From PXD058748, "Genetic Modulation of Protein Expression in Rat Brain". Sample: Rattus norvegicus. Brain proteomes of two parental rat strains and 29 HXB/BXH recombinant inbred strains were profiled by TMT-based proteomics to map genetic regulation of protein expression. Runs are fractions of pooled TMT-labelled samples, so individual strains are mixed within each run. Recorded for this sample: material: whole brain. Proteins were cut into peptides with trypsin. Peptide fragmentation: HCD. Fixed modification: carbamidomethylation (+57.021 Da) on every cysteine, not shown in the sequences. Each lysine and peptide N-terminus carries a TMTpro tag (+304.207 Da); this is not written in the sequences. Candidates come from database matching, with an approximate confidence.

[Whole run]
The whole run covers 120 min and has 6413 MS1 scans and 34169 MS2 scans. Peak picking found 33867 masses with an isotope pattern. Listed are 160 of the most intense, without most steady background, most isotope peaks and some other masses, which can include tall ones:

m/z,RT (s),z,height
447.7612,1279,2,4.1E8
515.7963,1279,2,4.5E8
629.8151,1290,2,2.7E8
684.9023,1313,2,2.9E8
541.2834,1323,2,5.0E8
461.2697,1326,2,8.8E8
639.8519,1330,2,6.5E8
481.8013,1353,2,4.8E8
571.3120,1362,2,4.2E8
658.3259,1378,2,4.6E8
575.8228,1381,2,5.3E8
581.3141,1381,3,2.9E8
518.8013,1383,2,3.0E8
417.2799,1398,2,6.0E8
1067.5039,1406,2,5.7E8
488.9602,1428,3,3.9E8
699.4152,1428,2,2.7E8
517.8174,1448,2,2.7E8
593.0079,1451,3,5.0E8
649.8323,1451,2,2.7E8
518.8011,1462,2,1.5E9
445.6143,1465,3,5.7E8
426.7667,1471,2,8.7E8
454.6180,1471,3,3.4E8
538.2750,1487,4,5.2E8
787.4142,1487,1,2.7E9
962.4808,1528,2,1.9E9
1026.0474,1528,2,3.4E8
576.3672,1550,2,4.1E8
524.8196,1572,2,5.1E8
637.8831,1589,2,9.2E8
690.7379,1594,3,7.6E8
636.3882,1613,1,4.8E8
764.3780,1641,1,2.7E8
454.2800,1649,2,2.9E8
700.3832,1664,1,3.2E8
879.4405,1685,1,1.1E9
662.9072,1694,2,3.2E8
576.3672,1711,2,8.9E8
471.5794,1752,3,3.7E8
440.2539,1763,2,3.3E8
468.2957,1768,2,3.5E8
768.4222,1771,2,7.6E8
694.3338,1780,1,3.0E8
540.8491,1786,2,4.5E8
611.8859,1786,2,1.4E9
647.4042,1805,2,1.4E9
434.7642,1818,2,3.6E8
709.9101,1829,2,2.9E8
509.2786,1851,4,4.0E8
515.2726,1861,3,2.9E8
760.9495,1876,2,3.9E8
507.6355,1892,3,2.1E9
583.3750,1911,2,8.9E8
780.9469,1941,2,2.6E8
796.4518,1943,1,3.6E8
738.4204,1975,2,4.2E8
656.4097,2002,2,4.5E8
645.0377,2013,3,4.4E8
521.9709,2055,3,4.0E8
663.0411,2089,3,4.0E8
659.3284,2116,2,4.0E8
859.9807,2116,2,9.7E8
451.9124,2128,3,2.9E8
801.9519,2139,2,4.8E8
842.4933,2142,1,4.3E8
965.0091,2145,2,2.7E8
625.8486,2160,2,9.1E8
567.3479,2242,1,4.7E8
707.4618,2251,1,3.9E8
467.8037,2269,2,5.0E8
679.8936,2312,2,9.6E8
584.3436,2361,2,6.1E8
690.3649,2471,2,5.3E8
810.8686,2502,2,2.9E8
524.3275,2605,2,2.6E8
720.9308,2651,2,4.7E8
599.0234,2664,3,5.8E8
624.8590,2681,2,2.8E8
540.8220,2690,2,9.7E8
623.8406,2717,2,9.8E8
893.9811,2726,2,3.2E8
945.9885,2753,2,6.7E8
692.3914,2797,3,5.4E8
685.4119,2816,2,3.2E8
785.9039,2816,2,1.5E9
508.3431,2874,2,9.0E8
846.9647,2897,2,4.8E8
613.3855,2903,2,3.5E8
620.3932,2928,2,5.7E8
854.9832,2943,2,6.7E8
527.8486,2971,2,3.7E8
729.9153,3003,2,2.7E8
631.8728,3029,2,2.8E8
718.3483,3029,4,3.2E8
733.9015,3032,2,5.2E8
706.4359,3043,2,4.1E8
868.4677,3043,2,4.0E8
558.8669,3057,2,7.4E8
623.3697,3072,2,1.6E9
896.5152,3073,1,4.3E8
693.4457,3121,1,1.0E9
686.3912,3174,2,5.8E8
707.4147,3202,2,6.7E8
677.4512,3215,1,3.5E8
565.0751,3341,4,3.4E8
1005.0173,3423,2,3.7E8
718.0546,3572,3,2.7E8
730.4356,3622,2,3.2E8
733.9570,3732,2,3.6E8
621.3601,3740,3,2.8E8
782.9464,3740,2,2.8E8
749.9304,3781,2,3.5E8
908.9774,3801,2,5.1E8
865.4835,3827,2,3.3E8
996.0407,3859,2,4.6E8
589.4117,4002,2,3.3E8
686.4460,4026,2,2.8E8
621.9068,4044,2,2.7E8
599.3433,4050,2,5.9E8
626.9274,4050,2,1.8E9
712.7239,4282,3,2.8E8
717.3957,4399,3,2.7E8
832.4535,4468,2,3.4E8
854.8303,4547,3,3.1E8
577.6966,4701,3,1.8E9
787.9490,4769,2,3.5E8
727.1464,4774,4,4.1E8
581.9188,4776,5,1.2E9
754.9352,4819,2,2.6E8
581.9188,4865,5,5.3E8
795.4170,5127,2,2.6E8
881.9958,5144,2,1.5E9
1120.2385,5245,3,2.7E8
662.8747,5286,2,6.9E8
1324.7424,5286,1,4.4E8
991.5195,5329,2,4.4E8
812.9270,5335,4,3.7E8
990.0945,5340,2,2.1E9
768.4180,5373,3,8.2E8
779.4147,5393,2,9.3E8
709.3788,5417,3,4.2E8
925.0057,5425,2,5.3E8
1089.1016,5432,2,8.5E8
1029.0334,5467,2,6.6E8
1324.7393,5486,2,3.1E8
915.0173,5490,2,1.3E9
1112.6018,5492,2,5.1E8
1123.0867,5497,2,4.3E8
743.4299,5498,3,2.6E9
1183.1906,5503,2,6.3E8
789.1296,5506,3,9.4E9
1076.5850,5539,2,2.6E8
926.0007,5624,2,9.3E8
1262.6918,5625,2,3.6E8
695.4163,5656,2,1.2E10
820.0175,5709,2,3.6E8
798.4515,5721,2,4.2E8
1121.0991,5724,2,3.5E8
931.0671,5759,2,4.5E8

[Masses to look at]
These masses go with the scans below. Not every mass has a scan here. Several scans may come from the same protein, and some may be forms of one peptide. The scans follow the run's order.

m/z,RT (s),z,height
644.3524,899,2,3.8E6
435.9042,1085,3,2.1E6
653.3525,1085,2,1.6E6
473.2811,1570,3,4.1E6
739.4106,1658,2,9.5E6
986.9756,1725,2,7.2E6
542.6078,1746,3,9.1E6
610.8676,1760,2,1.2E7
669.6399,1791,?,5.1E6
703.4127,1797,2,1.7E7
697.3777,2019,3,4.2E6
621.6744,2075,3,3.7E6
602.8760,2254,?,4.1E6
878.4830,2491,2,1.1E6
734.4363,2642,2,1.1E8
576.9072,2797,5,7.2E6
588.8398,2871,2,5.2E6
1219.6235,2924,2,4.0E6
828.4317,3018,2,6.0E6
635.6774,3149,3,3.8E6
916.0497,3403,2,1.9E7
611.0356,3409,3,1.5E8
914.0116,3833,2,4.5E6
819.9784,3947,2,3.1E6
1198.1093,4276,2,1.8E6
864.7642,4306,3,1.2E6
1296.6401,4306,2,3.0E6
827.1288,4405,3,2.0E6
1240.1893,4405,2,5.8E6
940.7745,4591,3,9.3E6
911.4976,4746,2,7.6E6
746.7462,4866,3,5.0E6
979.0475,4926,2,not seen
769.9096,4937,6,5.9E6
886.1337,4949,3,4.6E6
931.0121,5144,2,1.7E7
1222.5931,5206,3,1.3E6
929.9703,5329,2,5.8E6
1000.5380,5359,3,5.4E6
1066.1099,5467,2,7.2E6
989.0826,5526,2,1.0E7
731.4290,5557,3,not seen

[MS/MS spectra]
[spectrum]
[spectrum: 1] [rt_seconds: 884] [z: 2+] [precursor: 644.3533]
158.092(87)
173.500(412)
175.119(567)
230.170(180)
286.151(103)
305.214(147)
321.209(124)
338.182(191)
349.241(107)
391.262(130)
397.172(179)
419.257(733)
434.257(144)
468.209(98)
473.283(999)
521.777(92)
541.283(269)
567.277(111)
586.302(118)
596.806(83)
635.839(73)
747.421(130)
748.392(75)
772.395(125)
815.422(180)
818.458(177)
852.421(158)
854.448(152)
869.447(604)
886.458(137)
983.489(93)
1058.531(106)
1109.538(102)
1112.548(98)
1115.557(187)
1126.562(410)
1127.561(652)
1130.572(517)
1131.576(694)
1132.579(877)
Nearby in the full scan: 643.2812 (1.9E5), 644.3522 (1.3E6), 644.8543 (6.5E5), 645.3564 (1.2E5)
Match: NPPSDAVQR (confidence 99%)
From: Peripheral plasma membrane protein CASK (Cask, Q62915)
Peak identities: 175.119: y1; 473.283: y4; 772.395: y7; 869.447: y8; 419.257: b1; 815.422: b5; 886.458: b6; 158.092: y1-NH3; 286.151: y2-NH3; 852.421: y8-NH3; 391.262: a1; 635.839: p-NH3 2+; 397.172: int(PPSD); 468.209: int(PPSDA); 567.277: int(PPSDAV); 305.214: tag ion

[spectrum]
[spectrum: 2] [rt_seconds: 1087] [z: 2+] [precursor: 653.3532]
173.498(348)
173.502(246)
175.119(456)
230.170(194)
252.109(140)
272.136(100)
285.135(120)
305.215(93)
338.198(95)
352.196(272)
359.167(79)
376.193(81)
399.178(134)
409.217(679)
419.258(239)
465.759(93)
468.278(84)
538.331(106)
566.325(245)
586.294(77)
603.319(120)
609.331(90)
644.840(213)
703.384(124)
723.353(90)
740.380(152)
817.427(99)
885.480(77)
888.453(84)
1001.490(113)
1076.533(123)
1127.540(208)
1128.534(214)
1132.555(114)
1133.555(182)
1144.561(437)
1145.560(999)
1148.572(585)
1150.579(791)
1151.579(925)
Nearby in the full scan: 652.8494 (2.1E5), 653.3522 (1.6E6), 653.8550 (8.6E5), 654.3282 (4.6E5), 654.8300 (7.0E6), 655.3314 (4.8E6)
Match: NFHNISNR (confidence 99%)
From: Guanylate cyclase soluble subunit alpha-2 (Gucy1a2, Q9WVI4)
Peak identities: 175.119: y1; 376.193: y3; 603.319: y5; 740.380: y6; 419.258: b1; 566.325: b2; 703.384: b3; 817.427: b4; 409.217: b4 2+; 465.759: b5 2+; 272.136: y2-NH3; 359.167: y3-NH3; 586.294: y5-NH3; 723.353: y6-NH3; 538.331: a2; 644.840: p-NH3 2+; 399.178: int(FHN); 305.215: tag ion

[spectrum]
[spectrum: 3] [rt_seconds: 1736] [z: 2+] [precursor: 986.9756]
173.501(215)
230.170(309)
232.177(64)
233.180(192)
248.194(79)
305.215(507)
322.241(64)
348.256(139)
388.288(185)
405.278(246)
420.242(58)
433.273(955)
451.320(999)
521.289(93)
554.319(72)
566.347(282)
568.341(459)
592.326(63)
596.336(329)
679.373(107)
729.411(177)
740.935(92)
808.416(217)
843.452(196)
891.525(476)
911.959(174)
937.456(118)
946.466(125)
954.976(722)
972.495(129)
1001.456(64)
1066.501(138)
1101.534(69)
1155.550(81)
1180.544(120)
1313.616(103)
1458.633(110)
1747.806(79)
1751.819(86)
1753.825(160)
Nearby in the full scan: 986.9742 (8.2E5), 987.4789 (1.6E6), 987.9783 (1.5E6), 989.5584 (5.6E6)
Match: QYM[Oxidation]EEENYDK (confidence 99%)
From: Mitochondrial import receptor subunit TOM70 (Tomm70, Q75Q39)
Peak identities: 451.320: y1; 566.347: y2; 729.411: y3; 843.452: y4; 972.495: y5; 1101.534: y6; 433.273: b1; 596.336: b2; 1001.456: b5; 1313.616: y8-CH4SO; 679.373: b3-CH4SO; 808.416: b4-CH4SO; 937.456: b5-CH4SO; 1066.501: b6-CH4SO; 1180.544: b7-CH4SO; 1458.633: b9-CH4SO; 405.278: a1; 568.341: a2; 954.976: p-CH4SO 2+; 305.215: tag ion

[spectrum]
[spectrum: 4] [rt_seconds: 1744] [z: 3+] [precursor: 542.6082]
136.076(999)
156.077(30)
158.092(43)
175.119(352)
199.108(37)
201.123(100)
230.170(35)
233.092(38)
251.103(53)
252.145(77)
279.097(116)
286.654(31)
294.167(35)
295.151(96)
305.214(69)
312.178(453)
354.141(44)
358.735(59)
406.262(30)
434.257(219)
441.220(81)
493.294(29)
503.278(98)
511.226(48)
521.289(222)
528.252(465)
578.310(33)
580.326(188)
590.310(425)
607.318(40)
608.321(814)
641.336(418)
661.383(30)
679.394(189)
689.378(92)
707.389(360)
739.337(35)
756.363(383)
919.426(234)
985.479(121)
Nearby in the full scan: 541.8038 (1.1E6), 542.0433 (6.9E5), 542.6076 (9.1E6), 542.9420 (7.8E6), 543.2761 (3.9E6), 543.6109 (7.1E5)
Match: ESSVYDISEHR (confidence 99%)
From: Glutamate receptor ionotropic, NMDA 2B (Grin2b, Q00960)
Peak identities: 175.119: y1; 312.178: y2; 441.220: y3; 528.252: y4; 641.336: y5; 756.363: y6; 919.426: y7; 434.257: b1; 521.289: b2; 608.321: b3; 707.389: b4; 985.479: b6; 158.092: y1-NH3; 294.167: y2-H2O; 295.151: y2-NH3; 511.226: y4-NH3; 739.337: y6-NH3; 503.278: b2-H2O; 590.310: b3-H2O; 689.378: b4-H2O; 406.262: a1; 493.294: a2; 580.326: a3; 679.394: a4; 201.123: int(IS); 251.103: int(YD-CO); 279.097: int(YD); 354.141: int(SEH); 136.076: immonium Y; 305.214: tag ion

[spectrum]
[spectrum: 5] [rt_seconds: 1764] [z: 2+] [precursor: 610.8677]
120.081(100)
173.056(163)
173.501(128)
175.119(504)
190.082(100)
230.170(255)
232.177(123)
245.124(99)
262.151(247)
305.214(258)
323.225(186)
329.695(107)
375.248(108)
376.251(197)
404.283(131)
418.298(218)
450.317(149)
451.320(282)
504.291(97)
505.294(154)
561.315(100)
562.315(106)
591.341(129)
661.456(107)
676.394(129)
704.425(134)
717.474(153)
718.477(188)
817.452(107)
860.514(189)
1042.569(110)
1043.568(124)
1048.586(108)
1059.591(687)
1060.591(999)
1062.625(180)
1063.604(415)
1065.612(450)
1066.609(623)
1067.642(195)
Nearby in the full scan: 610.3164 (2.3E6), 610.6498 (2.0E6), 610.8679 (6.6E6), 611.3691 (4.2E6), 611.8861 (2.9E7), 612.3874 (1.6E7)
Match: VNGTLAVSR (confidence 99%)
From: Protein phosphatase 1F (Ppm1f, Q9WVR7)
Peak identities: 175.119: y1; 262.151: y2; 817.452: y8; 404.283: b1; 676.394: b4; 860.514: b6; 245.124: y2-NH3; 305.214: tag ion

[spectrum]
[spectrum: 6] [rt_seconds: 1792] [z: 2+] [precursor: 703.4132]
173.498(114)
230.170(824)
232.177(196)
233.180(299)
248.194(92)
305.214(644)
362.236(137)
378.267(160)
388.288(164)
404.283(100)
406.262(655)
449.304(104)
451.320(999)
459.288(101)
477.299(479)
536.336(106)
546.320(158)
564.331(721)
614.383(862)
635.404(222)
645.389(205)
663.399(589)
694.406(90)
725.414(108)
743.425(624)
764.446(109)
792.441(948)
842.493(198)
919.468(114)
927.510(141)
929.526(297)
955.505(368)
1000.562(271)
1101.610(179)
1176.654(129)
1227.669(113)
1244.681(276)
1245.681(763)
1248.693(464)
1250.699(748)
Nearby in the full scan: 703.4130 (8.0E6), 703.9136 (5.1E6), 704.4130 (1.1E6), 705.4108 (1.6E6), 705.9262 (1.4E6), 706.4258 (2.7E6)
Match: TASVEYK (confidence 99%)
From: Sphingomyelin phosphodiesterase 3 (Smpd3, O35049)
Peak identities: 451.320: y1; 614.383: y2; 743.425: y3; 842.493: y4; 929.526: y5; 1000.562: y6; 406.262: b1; 477.299: b2; 564.331: b3; 663.399: b4; 792.441: b5; 955.505: b6; 725.414: y3-H2O; 459.288: b2-H2O; 546.320: b3-H2O; 645.389: b4-H2O; 378.267: a1; 449.304: a2; 536.336: a3; 635.404: a4; 764.446: a5; 927.510: a6; 694.406: p-H2O 2+; 305.214: tag ion

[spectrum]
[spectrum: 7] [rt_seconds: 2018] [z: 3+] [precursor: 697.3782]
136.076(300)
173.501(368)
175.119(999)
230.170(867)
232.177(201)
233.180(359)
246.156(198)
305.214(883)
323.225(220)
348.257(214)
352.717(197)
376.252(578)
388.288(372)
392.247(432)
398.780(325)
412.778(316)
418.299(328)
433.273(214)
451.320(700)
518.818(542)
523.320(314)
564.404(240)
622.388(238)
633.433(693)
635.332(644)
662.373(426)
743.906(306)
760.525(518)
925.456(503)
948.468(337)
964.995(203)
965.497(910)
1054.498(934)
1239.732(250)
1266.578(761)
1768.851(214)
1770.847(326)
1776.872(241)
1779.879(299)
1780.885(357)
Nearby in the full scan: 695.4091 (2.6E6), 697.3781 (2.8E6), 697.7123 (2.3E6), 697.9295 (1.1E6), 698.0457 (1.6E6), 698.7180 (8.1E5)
Match: SKPDEGTYVCVAR (confidence 99%)
From: Roundabout guidance receptor 2 (Robo2, A0ABK0LCL0)
Peak identities: 175.119: y1; 246.156: y2; 925.456: y8; 1054.498: y9; 1266.578: y11; 392.247: b1; 412.778: b2 2+; 518.818: b4 2+; 662.373: b7 2+; 743.906: b8 2+; 136.076: immonium Y; 305.214: tag ion

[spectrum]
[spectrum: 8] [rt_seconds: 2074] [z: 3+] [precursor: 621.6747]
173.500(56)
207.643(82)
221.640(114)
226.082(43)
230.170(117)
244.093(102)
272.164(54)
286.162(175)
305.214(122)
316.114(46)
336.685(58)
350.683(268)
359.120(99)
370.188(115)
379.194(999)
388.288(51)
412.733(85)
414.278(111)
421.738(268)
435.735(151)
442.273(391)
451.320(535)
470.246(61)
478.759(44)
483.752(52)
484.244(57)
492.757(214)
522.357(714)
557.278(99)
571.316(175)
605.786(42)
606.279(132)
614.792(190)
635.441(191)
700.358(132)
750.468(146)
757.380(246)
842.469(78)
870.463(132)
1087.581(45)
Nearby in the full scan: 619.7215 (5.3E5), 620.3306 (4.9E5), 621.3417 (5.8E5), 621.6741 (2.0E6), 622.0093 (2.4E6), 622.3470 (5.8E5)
Match: HEEGLNEDLAK (confidence 99%)
From: SNF-related serine/threonine-protein kinase (Snrk, Q63553)
Peak identities: 451.320: y1; 522.357: y2; 635.441: y3; 750.468: y4; 442.273: b1; 221.640: b1 2+; 571.316: b2; 286.162: b2 2+; 700.358: b3; 350.683: b3 2+; 757.380: b4; 379.194: b4 2+; 870.463: b5; 435.735: b5 2+; 492.757: b6 2+; 557.278: b7 2+; 614.792: b8 2+; 370.188: b4-H2O 2+; 483.752: b6-H2O 2+; 484.244: b6-NH3 2+; 605.786: b8-H2O 2+; 606.279: b8-NH3 2+; 414.278: a1; 842.469: a5; 226.082: int(NE-H2O); 244.093: int(NE); 316.114: int(EEG); 359.120: int(NED); 305.214: tag ion

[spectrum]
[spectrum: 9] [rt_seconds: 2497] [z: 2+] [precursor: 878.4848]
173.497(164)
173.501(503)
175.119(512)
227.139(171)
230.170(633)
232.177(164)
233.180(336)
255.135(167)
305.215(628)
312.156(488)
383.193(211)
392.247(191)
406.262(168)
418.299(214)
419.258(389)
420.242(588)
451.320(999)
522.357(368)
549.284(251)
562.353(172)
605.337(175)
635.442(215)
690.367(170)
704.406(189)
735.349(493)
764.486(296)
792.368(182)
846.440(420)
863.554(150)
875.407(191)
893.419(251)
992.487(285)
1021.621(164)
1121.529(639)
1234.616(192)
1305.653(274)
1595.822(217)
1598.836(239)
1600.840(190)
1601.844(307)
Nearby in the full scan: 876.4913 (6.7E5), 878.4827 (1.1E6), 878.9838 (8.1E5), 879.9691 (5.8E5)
Match: DEGEGTVELAK (confidence 99%)
From: Rho GTPase activating protein 22 (Arhgap22, A0A0G2JTT7)
Peak identities: 451.320: y1; 522.357: y2; 635.442: y3; 764.486: y4; 863.554: y5; 1021.621: y7; 420.242: b1; 549.284: b2; 735.349: b4; 792.368: b5; 893.419: b6; 992.487: b7; 1121.529: b8; 1234.616: b9; 1305.653: b10; 875.407: b6-H2O; 392.247: a1; 305.215: tag ion

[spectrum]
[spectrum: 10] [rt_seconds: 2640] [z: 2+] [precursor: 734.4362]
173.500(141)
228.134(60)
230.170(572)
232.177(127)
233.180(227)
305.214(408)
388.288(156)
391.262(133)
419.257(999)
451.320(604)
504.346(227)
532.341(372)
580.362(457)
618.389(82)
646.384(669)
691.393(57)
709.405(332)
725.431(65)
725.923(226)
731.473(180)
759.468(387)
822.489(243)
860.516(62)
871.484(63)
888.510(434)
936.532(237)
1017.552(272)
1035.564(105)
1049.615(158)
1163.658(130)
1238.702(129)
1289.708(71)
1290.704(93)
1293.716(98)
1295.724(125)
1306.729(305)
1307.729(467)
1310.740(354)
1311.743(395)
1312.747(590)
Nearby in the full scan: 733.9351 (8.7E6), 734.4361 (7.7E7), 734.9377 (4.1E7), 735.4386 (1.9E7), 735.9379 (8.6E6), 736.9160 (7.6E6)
Match: NLNLEEK (confidence 99%)
From: Dynactin subunit 1 (Dctn1, P28023)
Peak identities: 451.320: y1; 580.362: y2; 709.405: y3; 822.489: y4; 936.532: y5; 1049.615: y6; 419.257: b1; 532.341: b2; 646.384: b3; 759.468: b4; 888.510: b5; 1017.552: b6; 691.393: y3-H2O; 871.484: b5-NH3; 391.262: a1; 504.346: a2; 618.389: a3; 731.473: a4; 860.516: a5; 725.431: p-H2O 2+; 725.923: p-NH3 2+; 228.134: int(LN); 305.214: tag ion

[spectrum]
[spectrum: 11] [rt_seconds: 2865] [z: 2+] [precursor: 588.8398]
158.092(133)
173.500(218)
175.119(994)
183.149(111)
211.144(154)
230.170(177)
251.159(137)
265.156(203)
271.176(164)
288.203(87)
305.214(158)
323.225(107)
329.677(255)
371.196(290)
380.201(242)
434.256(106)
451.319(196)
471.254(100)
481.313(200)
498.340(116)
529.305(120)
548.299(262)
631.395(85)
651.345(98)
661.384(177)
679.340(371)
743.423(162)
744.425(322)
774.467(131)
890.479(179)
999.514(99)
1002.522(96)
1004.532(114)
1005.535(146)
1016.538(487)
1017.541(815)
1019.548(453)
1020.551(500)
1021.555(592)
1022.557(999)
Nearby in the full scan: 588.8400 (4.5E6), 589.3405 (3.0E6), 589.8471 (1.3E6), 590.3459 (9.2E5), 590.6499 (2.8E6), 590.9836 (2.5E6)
Match: EGGMPLLR (confidence 99%)
From: Zyg-11 related, cell cycle regulator (Zer1, A0ABK0LLN4)
Peak identities: 175.119: y1; 288.203: y2; 498.340: y4; 743.423: y7; 434.256: b1; 548.299: b3; 679.340: b4; 158.092: y1-NH3; 271.176: y2-NH3; 481.313: y4-NH3; 651.345: a4; 305.214: tag ion

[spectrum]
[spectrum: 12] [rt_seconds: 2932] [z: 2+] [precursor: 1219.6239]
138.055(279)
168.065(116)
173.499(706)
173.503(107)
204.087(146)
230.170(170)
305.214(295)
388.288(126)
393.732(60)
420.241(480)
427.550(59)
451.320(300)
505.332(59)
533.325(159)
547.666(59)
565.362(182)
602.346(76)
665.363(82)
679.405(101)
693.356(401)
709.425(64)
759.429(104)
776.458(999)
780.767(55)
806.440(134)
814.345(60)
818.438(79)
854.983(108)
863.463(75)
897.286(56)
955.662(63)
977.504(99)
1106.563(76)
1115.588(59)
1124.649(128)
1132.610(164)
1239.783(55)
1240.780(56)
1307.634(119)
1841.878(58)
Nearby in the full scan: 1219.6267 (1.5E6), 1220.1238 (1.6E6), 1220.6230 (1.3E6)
Match: DICIGNQSNPCVPNNK (confidence 99%)
From: Glutamate receptor ionotropic, NMDA 2B (Grin2b, Q00960)
Peak identities: 451.320: y1; 565.362: y2; 679.405: y3; 776.458: y4; 1132.610: y7; 420.241: b1; 533.325: b2; 693.356: b3; 806.440: b4; 863.463: b5; 977.504: b6; 759.429: y4-NH3; 1115.588: y7-NH3; 505.332: a2; 665.363: a3; 305.214: tag ion

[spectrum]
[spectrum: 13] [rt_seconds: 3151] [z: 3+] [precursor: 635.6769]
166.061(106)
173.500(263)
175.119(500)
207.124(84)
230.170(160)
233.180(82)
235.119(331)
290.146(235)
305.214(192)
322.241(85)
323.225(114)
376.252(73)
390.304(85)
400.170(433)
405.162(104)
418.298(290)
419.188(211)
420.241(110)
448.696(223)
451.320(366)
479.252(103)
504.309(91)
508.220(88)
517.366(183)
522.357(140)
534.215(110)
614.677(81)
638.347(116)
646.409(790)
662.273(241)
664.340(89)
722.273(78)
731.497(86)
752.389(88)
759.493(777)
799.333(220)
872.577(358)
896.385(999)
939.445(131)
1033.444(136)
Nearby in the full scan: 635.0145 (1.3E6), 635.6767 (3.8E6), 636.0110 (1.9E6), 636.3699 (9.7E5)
Match: LVELIHPHQDEDR (confidence 99%)
From: Protein phosphatase 6, regulatory subunit 2 (Ppp6r2, A0A0G2JV49)
Peak identities: 175.119: y1; 290.146: y2; 419.188: y3; 534.215: y4; 662.273: y5; 799.333: y6; 400.170: y6 2+; 896.385: y7; 448.696: y7 2+; 1033.444: y8; 418.298: b1; 517.366: b2; 646.409: b3; 759.493: b4; 872.577: b5; 508.220: y8-H2O 2+; 390.304: a1; 731.497: a4; 207.124: int(HP-CO); 235.119: int(HP); 722.273: int(PHQDED); 305.214: tag ion

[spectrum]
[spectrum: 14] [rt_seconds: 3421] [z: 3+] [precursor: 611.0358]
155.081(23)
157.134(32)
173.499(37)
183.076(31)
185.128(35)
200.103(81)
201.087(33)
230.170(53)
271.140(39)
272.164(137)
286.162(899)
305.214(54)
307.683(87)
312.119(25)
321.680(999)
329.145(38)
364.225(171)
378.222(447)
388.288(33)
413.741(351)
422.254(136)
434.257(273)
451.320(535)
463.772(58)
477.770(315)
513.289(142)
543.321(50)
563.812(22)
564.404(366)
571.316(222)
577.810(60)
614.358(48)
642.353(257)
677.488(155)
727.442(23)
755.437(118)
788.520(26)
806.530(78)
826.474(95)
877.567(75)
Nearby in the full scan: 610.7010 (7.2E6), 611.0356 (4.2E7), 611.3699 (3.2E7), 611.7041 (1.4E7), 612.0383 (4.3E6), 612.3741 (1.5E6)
Match: EHALAQAELLK (confidence 99%)
From: Secretory carrier-associated membrane protein 1 (Scamp1, P56603)
Peak identities: 451.320: y1; 564.404: y2; 677.488: y3; 806.530: y4; 877.567: y5; 434.257: b1; 571.316: b2; 286.162: b2 2+; 642.353: b3; 321.680: b3 2+; 755.437: b4; 378.222: b4 2+; 826.474: b5; 413.741: b5 2+; 477.770: b6 2+; 513.289: b7 2+; 577.810: b8 2+; 788.520: y4-H2O; 543.321: a2; 614.358: a3; 727.442: a4; 157.134: int(AL-CO); 183.076: int(AE-H2O); 185.128: int(AL); 200.103: int(AQ); 201.087: int(AE); 271.140: int(AQA); 329.145: int(QAE); 305.214: tag ion

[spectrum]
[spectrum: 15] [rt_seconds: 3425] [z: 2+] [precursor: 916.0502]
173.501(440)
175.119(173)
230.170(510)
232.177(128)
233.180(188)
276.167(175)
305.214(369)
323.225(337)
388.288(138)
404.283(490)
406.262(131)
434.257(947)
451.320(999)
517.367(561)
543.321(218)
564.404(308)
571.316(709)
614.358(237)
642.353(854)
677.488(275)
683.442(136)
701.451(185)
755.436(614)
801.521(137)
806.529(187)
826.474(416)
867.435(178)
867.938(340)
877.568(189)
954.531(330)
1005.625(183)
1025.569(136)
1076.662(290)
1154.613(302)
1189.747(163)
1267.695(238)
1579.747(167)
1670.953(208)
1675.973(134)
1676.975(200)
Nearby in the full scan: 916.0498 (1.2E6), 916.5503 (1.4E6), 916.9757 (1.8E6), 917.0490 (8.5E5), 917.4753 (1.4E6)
Same neutral mass as scan 14, in a different charge state and at about the same time. The peaks in common include scan 14's b3, b4, b5, y1, y2, y3, y4 and y5.
Match: EHALAQAELLK (confidence 99%)
From: Secretory carrier-associated membrane protein 1 (Scamp1, P56603)
Peak identities: 451.320: y1; 564.404: y2; 677.488: y3; 806.529: y4; 877.568: y5; 1005.625: y6; 1076.662: y7; 1189.747: y8; 434.257: b1; 571.316: b2; 642.353: b3; 755.436: b4; 826.474: b5; 954.531: b6; 1025.569: b7; 1154.613: b8; 1267.695: b9; 406.262: a1; 543.321: a2; 614.358: a3; 305.214: tag ion

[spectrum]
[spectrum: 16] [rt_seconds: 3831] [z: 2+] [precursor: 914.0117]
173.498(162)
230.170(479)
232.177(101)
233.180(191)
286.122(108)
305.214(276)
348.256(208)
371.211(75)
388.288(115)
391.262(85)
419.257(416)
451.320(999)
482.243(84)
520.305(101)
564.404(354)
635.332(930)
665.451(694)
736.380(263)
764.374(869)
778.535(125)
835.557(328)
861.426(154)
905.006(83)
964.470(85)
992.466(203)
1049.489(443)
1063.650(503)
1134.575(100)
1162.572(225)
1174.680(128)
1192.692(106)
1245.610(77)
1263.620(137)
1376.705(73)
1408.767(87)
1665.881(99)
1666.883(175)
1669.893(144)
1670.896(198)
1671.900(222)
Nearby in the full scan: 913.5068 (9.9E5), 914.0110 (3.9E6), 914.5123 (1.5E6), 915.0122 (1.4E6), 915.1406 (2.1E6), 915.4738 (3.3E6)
Match: NTDEPMGITLK (confidence 99%)
From: Peripheral plasma membrane protein CASK (Cask, Q62915)
Peak identities: 451.320: y1; 564.404: y2; 665.451: y3; 778.535: y4; 835.557: y5; 1063.650: y7; 1192.692: y8; 1408.767: y10; 419.257: b1; 520.305: b2; 635.332: b3; 764.374: b4; 861.426: b5; 992.466: b6; 1049.489: b7; 1162.572: b8; 1263.620: b9; 1376.705: b10; 1174.680: y8-H2O; 1245.610: b9-H2O; 391.262: a1; 736.380: a4; 964.470: a6; 1134.575: a8; 905.006: p-H2O 2+; 286.122: int(PMG); 305.214: tag ion

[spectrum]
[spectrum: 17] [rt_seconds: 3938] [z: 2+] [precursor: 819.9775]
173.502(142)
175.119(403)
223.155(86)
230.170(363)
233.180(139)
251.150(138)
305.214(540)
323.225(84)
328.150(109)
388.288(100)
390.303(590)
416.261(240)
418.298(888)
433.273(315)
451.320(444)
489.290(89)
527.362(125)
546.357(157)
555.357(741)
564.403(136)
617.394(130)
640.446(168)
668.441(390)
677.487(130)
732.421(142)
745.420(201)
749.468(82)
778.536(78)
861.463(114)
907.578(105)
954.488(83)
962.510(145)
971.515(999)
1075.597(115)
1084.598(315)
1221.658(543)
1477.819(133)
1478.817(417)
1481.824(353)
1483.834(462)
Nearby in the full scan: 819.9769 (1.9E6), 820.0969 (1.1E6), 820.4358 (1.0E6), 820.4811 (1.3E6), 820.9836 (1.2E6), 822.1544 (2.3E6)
Match: IHLPETVEQLR (confidence 99%)
From: Peripheral plasma membrane protein CASK (Cask, Q62915)
Peak identities: 175.119: y1; 416.261: y3; 745.420: y6; 971.515: y8; 1084.598: y9; 1221.658: y10; 418.298: b1; 555.357: b2; 668.441: b3; 954.488: y8-NH3; 489.290: b6-H2O 2+; 390.303: a1; 527.362: a2; 640.446: a3; 223.155: int(HL-CO); 251.150: int(HL); 328.150: int(PET); 305.214: tag ion
Probable second peptide in the scan: QLADETLLK (2+, m/z 820.00): 451.320: y1; 546.357: b2; 564.403: y2; 617.394: b3; 677.487: y3; 732.421: b4; 778.536: y4; 861.463: b5; 907.578: y5; 962.510: b6; 1075.597: b7

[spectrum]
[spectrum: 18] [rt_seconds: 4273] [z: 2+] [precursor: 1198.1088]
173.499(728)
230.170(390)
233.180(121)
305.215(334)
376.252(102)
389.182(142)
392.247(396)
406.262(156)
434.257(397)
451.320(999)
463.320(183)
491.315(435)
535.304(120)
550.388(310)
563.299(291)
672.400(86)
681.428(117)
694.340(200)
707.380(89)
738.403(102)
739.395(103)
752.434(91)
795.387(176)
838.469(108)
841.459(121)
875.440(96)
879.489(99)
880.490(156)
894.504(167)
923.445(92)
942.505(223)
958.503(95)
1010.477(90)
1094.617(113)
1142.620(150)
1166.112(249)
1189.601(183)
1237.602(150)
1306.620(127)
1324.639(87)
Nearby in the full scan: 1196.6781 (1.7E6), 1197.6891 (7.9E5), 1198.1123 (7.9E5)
Match: EEMTQSQVSITCM[Oxidation]VK (confidence 99%)
From: Ig gamma-2A chain C region (Igg-2a, P20760)
Peak identities: 451.320: y1; 550.388: y2; 958.503: y5; 434.257: b1; 563.299: b2; 694.340: b3; 795.387: b4; 923.445: b5; 1010.477: b6; 1237.602: b8; 1324.639: b9; 894.504: y5-CH4SO; 1094.617: y7-CH4SO; 1306.620: b9-H2O; 406.262: a1; 535.304: a2; 1166.112: p-CH4SO 2+; 1189.601: p-NH3 2+; 305.215: tag ion

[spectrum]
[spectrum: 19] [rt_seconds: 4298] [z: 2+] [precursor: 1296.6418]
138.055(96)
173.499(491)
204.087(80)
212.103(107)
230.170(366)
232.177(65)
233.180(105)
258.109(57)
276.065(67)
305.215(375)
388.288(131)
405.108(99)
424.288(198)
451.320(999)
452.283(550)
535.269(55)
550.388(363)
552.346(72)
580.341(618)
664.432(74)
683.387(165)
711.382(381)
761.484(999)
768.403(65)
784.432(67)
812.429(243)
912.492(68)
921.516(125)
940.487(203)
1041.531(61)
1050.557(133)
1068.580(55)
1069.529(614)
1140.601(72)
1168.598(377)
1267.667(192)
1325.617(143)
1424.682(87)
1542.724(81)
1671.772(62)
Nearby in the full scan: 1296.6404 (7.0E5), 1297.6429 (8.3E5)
Match: FQMTQEVVCDECPNVK (confidence 99%)
From: DnaJ homolog subfamily B member 11 (Dnajb11, Q6TUG0)
Peak identities: 451.320: y1; 550.388: y2; 664.432: y3; 761.484: y4; 921.516: y5; 1050.557: y6; 1325.617: y8; 1424.682: y9; 452.283: b1; 580.341: b2; 711.382: b3; 812.429: b4; 940.487: b5; 1069.529: b6; 1168.598: b7; 1267.667: b8; 1542.724: b10; 1671.772: b11; 424.288: a1; 552.346: a2; 683.387: a3; 784.432: a4; 912.492: a5; 1041.531: a6; 1140.601: a7; 212.103: int(PN); 258.109: int(QE); 276.065: int(CD); 405.108: int(CDE); 305.215: tag ion

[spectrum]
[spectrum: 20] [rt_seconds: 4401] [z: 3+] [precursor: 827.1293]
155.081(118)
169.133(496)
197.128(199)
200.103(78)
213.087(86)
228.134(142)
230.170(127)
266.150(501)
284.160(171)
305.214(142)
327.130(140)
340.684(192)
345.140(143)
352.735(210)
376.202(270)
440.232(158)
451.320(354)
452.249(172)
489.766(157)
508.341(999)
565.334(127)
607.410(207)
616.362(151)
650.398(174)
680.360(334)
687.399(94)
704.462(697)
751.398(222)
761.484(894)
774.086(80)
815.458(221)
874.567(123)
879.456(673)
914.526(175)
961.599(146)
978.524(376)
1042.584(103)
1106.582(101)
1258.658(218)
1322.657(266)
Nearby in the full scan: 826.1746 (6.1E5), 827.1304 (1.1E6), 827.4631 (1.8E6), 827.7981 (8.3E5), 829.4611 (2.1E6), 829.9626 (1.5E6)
Match: M[Oxidation]LDAQVQTDPVSIGPVGK (confidence 99%)
From: Breast carcinoma-amplified sequence 1 homolog (Bcas1, Q3ZB98)
Peak identities: 451.320: y1; 508.341: y2; 607.410: y3; 704.462: y4; 352.735: y4 2+; 761.484: y5; 874.567: y6; 961.599: y7; 687.399: y11 2+; 452.249: b1; 565.334: b2; 680.360: b3; 751.398: b4; 879.456: b5; 978.524: b6; 1106.582: b7; 1322.657: b9; 616.362: b3-CH4SO; 815.458: b5-CH4SO; 914.526: b6-CH4SO; 1042.584: b7-CH4SO; 1258.658: b9-CH4SO; 155.081: int(GP); 169.133: int(PV-CO); 197.128: int(PV); 200.103: int(AQ); 213.087: int(DP); 228.134: int(QV); 266.150: int(PVS-H2O); 284.160: int(PVS); 327.130: int(QTD-H2O); 345.140: int(QTD); 305.214: tag ion

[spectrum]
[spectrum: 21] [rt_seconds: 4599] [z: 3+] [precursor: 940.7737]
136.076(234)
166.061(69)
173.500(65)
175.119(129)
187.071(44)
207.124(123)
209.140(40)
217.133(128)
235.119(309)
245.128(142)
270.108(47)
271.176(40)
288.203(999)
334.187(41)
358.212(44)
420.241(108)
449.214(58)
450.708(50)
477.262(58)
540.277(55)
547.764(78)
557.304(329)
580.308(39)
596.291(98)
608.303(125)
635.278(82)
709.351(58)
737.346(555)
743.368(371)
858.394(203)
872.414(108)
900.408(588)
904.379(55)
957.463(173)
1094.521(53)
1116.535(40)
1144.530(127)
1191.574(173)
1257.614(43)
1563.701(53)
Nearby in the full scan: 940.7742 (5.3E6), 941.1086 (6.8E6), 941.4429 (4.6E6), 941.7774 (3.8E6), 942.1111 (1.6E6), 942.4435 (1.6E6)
Match: DGMEYPFIGEGEPHVDGEPGDLR (confidence 99%)
From: DnaJ homolog subfamily B member 11 (Dnajb11, Q6TUG0)
Peak identities: 175.119: y1; 288.203: y2; 557.304: y5; 743.368: y7; 858.394: y8; 957.463: y9; 1094.521: y10; 547.764: y10 2+; 1191.574: y11; 596.291: y11 2+; 1563.701: y15; 420.241: b1; 477.262: b2; 608.303: b3; 737.346: b4; 900.408: b5; 1144.530: b7; 1257.614: b8; 271.176: y2-NH3; 540.277: y5-NH3; 580.308: a3; 709.351: a4; 872.414: a5; 1116.535: a7; 187.071: int(GE); 207.124: int(PH-CO); 217.133: int(PF-CO); 235.119: int(PH); 245.128: int(PF); 270.108: int(PGD); 334.187: int(PHV); 358.212: int(PFI); 449.214: int(PHVD); 635.278: int(PHVDGE); 136.076: immonium Y

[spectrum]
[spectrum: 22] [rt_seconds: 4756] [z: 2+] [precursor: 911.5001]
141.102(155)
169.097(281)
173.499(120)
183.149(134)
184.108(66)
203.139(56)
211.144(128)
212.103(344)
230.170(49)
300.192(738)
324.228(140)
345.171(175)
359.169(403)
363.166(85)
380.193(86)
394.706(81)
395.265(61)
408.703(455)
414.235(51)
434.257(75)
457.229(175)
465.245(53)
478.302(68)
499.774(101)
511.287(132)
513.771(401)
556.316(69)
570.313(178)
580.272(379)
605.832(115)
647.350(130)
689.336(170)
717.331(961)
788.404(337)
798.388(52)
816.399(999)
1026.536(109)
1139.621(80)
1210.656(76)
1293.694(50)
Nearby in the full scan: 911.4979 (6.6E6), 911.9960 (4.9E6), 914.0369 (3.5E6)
Match: CDHVPLLATPNPAL (confidence 99%)
From: Solute carrier family 22 member 17 (Slc22a17, Q9P290)
Peak identities: 203.139: y2; 300.192: y3; 414.235: y4; 511.287: y5; 465.245: b1; 580.272: b2; 717.331: b3; 816.399: b4; 1026.536: b6; 1139.621: b7; 570.313: b7 2+; 1210.656: b8; 605.832: b8 2+; 798.388: b4-H2O; 1293.694: b9-H2O; 647.350: b9-H2O 2+; 689.336: a3; 788.404: a4; 141.102: int(PA-CO); 169.097: int(PA); 183.149: int(PL-CO); 184.108: int(PN-CO); 211.144: int(PL); 212.103: int(PN); 324.228: int(PLL); 380.193: int(PNPA); 395.265: int(PLLA)

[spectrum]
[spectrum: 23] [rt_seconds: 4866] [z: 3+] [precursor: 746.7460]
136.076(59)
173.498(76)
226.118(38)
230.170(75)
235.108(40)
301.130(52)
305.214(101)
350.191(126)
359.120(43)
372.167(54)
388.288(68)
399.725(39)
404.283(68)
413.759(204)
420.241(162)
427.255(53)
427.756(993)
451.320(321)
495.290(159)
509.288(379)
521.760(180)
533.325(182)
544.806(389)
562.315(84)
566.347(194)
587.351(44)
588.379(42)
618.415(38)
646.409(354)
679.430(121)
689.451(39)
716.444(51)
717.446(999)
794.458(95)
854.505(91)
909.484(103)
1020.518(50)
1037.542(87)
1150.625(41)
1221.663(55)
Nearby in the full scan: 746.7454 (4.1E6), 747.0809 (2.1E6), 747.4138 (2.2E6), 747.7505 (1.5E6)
Match: DLLAHYAIQDDLDK (confidence 99%)
From: Acyl-coenzyme A thioesterase 11 (Acot11, F1LX28)
Peak identities: 451.320: y1; 566.347: y2; 679.430: y3; 794.458: y4; 909.484: y5; 1037.542: y6; 1150.625: y7; 1221.663: y8; 420.241: b1; 533.325: b2; 646.409: b3; 717.446: b4; 854.505: b5; 427.756: b5 2+; 509.288: b6 2+; 544.806: b7 2+; 1020.518: y6-NH3; 618.415: a3; 689.451: a4; 235.108: int(YA); 301.130: int(HY); 359.120: int(QDD); 372.167: int(AHY); 136.076: immonium Y; 305.214: tag ion

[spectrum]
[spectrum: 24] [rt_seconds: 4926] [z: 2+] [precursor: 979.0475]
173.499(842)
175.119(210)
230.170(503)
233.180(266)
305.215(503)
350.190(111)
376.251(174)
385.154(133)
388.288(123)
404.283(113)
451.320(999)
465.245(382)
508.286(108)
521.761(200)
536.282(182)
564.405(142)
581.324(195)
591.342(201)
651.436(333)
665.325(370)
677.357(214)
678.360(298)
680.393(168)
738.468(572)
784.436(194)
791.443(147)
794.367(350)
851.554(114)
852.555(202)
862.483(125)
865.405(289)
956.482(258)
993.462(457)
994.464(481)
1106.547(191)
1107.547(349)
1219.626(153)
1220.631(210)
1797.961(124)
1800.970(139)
Match: CAEEAQLISSLK (confidence 99%)
From: Epidermal growth factor receptor pathway substrate 15 (Eps15, A0A8I5YC99)
Peak identities: 451.320: y1; 564.405: y2; 651.436: y3; 738.468: y4; 851.554: y5; 465.245: b1; 536.282: b2; 665.325: b3; 794.367: b4; 865.405: b5; 993.462: b6; 1106.547: b7; 1219.626: b8; 508.286: a2; 305.215: tag ion; 994.464: b6 isotope; 1220.631: b8 isotope

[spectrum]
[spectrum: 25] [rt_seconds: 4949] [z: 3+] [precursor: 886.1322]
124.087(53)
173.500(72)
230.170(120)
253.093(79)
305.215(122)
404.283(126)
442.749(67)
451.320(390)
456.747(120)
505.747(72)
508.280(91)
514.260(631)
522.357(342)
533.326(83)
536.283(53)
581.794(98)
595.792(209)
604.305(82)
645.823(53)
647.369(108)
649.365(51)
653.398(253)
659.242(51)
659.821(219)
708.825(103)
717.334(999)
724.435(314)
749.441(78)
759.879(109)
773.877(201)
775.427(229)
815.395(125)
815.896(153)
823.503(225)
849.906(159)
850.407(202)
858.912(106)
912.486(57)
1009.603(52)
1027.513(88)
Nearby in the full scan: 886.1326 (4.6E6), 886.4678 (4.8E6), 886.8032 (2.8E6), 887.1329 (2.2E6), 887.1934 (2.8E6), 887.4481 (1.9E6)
Match: VENQHDYQDITSVVAMAK (confidence 99%)
From: Synapsin-3 (Syn3, O70441)
Peak identities: 451.320: y1; 522.357: y2; 653.398: y3; 724.435: y4; 823.503: y5; 1009.603: y7; 404.283: b1; 533.326: b2; 647.369: b3; 775.427: b4; 912.486: b5; 456.747: b5 2+; 1027.513: b6; 514.260: b6 2+; 595.792: b7 2+; 659.821: b8 2+; 717.334: b9 2+; 773.877: b10 2+; 505.747: b6-NH3 2+; 708.825: b9-NH3 2+; 815.395: b11-H2O 2+; 858.912: b12-H2O 2+; 253.093: int(HD); 305.215: tag ion; 815.896: b11-H2O 2+ isotope

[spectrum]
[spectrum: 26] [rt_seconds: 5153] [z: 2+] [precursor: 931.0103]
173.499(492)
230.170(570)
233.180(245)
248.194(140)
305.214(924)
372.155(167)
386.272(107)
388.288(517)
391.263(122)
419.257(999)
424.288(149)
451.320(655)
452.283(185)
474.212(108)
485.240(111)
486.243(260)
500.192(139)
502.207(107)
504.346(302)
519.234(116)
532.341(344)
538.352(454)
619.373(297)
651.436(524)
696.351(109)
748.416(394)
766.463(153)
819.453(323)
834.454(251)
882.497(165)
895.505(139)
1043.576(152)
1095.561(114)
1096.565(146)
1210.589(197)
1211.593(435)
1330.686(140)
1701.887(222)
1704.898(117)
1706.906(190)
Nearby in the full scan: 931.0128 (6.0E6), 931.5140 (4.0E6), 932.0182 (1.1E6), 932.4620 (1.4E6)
Match: NISEAFEDLSK (confidence 99%)
From: Vacuolar protein-sorting-associated protein 36 (Vps36, P0C0A2)
Peak identities: 451.320: y1; 538.352: y2; 651.436: y3; 766.463: y4; 895.505: y5; 419.257: b1; 532.341: b2; 619.373: b3; 748.416: b4; 819.453: b5; 1095.561: b7; 1210.589: b8; 391.263: a1; 504.346: a2; 305.214: tag ion; 1096.565: b7 isotope

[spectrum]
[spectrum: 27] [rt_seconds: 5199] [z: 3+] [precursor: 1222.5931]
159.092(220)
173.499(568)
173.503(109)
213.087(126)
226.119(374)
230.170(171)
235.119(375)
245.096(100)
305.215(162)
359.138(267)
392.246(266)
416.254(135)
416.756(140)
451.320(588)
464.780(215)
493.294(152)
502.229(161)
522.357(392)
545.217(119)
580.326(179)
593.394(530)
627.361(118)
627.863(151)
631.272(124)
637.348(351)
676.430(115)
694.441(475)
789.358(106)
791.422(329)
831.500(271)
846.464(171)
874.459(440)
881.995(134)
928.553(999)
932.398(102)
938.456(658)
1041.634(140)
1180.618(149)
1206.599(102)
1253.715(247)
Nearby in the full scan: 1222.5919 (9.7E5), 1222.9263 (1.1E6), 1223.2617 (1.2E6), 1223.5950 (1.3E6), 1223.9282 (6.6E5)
Match: STSGPGM[Oxidation]PM[Oxidation]NWPQFEEWNPDLPHTAAK (confidence 98%)
From: Protein kinase C and casein kinase substrate in neurons protein 1 (Pacsin1, Q9Z0W5)
Peak identities: 451.320: y1; 522.357: y2; 593.394: y3; 694.441: y4; 831.500: y5; 416.254: y5 2+; 928.553: y6; 464.780: y6 2+; 1041.634: y7; 1253.715: y9; 627.361: y9 2+; 392.246: b1; 493.294: b2; 580.326: b3; 637.348: b4; 791.422: b6; 938.456: b7; 676.430: y4-H2O; 874.459: b7-CH4SO; 213.087: int(PD); 226.119: int(PQ); 235.119: int(PH); 245.096: int(M[Oxidation]P); 359.138: int(PM[Oxidation]N); 502.229: int(PQFE); 545.217: int(PM[Oxidation]NW); 631.272: int(PQFEE); 159.092: immonium W; 305.215: tag ion; 416.756: y5 2+ isotope; 627.863: y9 2+ isotope

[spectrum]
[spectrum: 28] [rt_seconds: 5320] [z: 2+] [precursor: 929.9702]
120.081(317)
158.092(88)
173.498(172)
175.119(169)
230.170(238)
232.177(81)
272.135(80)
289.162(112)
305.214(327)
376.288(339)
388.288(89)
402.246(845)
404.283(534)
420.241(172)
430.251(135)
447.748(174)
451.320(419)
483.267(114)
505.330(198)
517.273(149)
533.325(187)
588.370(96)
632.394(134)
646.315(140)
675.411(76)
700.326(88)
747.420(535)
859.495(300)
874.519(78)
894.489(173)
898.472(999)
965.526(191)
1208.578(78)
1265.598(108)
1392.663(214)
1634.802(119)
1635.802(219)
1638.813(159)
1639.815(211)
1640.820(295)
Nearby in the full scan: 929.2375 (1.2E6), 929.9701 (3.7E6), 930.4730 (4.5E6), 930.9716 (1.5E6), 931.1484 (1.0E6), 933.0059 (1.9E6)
Match: VTM[Oxidation]WVFEEDIGGR (confidence 99%)
From: Glycerol-3-phosphate dehydrogenase [NAD(+)], cytoplasmic (Gpd1, O35077)
Peak identities: 175.119: y1; 289.162: y3; 402.246: y4; 517.273: y5; 646.315: y6; 404.283: b1; 505.330: b2; 158.092: y1-NH3; 272.135: y3-NH3; 588.370: b3-CH4SO; 376.288: a1; 120.081: immonium F; 305.214: tag ion

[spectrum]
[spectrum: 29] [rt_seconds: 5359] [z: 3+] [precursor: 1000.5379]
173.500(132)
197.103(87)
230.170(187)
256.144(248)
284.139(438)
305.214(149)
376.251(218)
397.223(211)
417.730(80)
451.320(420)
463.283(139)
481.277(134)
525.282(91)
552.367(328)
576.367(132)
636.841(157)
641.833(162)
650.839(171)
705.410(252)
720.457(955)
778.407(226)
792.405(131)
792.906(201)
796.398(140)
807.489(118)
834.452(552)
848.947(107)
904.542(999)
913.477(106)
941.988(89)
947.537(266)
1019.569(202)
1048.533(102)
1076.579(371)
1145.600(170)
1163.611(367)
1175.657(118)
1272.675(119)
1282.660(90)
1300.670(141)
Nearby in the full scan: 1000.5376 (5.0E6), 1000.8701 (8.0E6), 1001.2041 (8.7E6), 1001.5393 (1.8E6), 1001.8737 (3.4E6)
Match: ASLEEIESHPWLQGVDPSPATK (confidence 99%)
From: SNF-related serine/threonine-protein kinase (Snrk, Q63553)
Peak identities: 451.320: y1; 552.367: y2; 720.457: y4; 807.489: y5; 904.542: y6; 1019.569: y7; 1175.657: y9; 376.251: b1; 463.283: b2; 576.367: b3; 705.410: b4; 834.452: b5; 947.537: b6; 1076.579: b7; 1163.611: b8; 1300.670: b9; 650.839: b9 2+; 792.405: b11 2+; 848.947: b12 2+; 1048.533: b16 2+; 1145.600: b8-H2O; 1282.660: b9-H2O; 641.833: b9-H2O 2+; 1272.675: a9; 256.144: int(PW-CO); 284.139: int(PW); 397.223: int(PWL); 525.282: int(PWLQ); 305.214: tag ion; 792.906: b11 2+ isotope

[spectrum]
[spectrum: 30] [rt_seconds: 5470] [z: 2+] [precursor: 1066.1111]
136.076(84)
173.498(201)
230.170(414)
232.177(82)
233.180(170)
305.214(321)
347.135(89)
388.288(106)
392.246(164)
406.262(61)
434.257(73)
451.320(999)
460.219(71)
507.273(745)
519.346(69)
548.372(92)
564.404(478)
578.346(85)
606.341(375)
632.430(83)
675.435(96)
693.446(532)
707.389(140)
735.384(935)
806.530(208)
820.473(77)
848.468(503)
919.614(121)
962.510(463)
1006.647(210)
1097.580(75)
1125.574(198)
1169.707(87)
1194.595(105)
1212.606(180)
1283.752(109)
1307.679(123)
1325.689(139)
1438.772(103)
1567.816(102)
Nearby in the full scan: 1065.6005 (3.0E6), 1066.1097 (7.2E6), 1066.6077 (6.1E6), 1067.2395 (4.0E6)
Match: SDVEINYSLIEIK (confidence 99%)
From: Nodal modulator 1 (Nomo1, D3ZSA9)
Peak identities: 451.320: y1; 564.404: y2; 693.446: y3; 806.530: y4; 919.614: y5; 1006.647: y6; 1169.707: y7; 1283.752: y8; 392.246: b1; 507.273: b2; 606.341: b3; 735.384: b4; 848.468: b5; 962.510: b6; 1125.574: b7; 1212.606: b8; 1325.689: b9; 1438.772: b10; 1567.816: b11; 675.435: y3-H2O; 1194.595: b8-H2O; 1307.679: b9-H2O; 578.346: a3; 707.389: a4; 820.473: a5; 1097.580: a7; 136.076: immonium Y; 305.214: tag ion

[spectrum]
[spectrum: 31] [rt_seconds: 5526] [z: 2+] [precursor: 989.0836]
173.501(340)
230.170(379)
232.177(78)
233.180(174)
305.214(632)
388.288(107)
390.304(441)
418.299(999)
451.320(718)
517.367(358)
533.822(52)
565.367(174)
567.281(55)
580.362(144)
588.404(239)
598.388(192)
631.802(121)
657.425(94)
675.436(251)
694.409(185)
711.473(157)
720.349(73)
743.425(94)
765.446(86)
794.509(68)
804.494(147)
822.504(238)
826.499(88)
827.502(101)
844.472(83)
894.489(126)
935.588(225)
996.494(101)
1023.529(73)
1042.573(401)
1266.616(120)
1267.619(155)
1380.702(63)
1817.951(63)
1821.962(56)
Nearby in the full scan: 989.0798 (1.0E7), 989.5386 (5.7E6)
Match: LVASFIPTTYEK (confidence 99%)
From: Sphingomyelin phosphodiesterase 3 (Smpd3, O35049)
Peak identities: 451.320: y1; 580.362: y2; 743.425: y3; 844.472: y4; 1042.573: y6; 418.299: b1; 517.367: b2; 588.404: b3; 675.436: b4; 822.504: b5; 935.588: b6; 657.425: b4-H2O; 804.494: b5-H2O; 390.304: a1; 794.509: a5; 305.214: tag ion
Probable second peptide in the scan: LFEAEEQDLFK (2+, m/z 989.04): 565.367: b2; 598.388: y2; 694.409: b3; 711.473: y3; 765.446: b4; 826.499: y4; 894.489: b5; 1023.529: b6; 1266.616: b8

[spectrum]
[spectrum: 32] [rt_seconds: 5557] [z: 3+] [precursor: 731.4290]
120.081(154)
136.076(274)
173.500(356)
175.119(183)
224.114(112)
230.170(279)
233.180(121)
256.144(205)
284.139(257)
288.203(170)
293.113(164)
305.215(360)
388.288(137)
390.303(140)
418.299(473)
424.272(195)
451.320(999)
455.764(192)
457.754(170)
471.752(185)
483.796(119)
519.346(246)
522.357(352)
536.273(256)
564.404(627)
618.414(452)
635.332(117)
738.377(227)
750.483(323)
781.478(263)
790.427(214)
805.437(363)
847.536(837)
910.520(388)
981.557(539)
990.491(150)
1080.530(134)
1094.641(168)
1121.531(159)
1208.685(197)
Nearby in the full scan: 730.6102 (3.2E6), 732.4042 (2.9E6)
Match: ITVYEALNHPWLK (confidence 99%)
From: Peripheral plasma membrane protein CASK (Cask, Q62915)
Peak identities: 451.320: y1; 564.404: y2; 750.483: y3; 847.536: y4; 424.272: y4 2+; 418.299: b1; 519.346: b2; 618.414: b3; 781.478: b4; 910.520: b5; 981.557: b6; 1094.641: b7; 1208.685: b8; 390.303: a1; 256.144: int(PW-CO); 284.139: int(PW); 293.113: int(YE); 136.076: immonium Y; 305.215: tag ion

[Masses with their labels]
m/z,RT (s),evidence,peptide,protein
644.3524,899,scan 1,NPPSDAVQR,Cask
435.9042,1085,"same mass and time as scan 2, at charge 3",NFHNISNR,Gucy1a2
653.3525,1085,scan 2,NFHNISNR,Gucy1a2
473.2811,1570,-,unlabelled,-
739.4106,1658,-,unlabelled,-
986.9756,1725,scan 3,QYM[Oxidation]EEENYDK,Tomm70
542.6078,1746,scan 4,ESSVYDISEHR,Grin2b
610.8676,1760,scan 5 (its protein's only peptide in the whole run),VNGTLAVSR,Ppm1f (rests on one peptide)
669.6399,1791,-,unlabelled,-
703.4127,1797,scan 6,TASVEYK,Smpd3
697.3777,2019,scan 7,SKPDEGTYVCVAR,Robo2
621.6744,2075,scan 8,HEEGLNEDLAK,Snrk
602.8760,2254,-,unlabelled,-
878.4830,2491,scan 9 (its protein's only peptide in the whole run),DEGEGTVELAK,Arhgap22 (rests on one peptide)
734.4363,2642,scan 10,NLNLEEK,Dctn1
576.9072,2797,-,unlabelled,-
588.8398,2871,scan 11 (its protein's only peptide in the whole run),EGGMPLLR,Zer1 (rests on one peptide)
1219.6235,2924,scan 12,DICIGNQSNPCVPNNK,Grin2b
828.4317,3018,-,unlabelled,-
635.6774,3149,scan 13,LVELIHPHQDEDR,Ppp6r2
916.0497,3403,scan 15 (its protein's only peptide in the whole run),EHALAQAELLK,Scamp1 (rests on one peptide)
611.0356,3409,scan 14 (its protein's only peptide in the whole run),EHALAQAELLK,Scamp1 (rests on one peptide)
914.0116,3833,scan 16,NTDEPMGITLK,Cask
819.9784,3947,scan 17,IHLPETVEQLR,Cask
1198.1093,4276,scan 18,EEMTQSQVSITCM[Oxidation]VK,Igg-2a
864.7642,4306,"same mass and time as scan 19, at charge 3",FQMTQEVVCDECPNVK,Dnajb11
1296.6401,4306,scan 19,FQMTQEVVCDECPNVK,Dnajb11
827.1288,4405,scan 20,M[Oxidation]LDAQVQTDPVSIGPVGK,Bcas1
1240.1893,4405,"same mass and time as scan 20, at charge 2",M[Oxidation]LDAQVQTDPVSIGPVGK,Bcas1
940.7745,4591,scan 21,DGMEYPFIGEGEPHVDGEPGDLR,Dnajb11
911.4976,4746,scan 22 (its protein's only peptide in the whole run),CDHVPLLATPNPAL,Slc22a17 (rests on one peptide)
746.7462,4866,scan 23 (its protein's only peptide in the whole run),DLLAHYAIQDDLDK,Acot11 (rests on one peptide)
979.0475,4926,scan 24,CAEEAQLISSLK,Eps15
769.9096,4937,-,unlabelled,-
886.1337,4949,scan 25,VENQHDYQDITSVVAMAK,Syn3
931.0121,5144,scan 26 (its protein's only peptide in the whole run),NISEAFEDLSK,Vps36 (rests on one peptide)
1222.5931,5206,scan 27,STSGPGM[Oxidation]PM[Oxidation]NWPQFEEWNPDLPHTAAK,Pacsin1
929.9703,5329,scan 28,VTM[Oxidation]WVFEEDIGGR,Gpd1
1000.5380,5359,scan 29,ASLEEIESHPWLQGVDPSPATK,Snrk
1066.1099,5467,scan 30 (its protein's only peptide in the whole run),SDVEINYSLIEIK,Nomo1 (rests on one peptide)
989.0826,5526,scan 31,LVASFIPTTYEK,Smpd3
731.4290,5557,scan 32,ITVYEALNHPWLK,Cask

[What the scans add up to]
- Scans 1, 16, 17 and 32: 4 peptides of Peripheral plasma membrane protein CASK (Cask, Q62915). These scans cover residues 265-277, 286-296, 400-408 and 496-506 of its 909 residues.
- Scans 4 and 12: 2 peptides of Glutamate receptor ionotropic, NMDA 2B (Grin2b, Q00960). These scans cover residues 928-938 and 1443-1458 of its 1482 residues.
- Scans 6 and 31: 2 peptides of Sphingomyelin phosphodiesterase 3 (Smpd3, O35049). These scans cover residues 34-45 and 206-212 of its 655 residues.
- Scans 8 and 29: 2 peptides of SNF-related serine/threonine-protein kinase (Snrk, Q63553). These scans cover residues 107-117 and 258-279 of its 746 residues.
- Scans 19 and 21: 2 peptides of DnaJ homolog subfamily B member 11 (Dnajb11, Q6TUG0). These scans cover residues 185-200 and 218-240 of its 358 residues.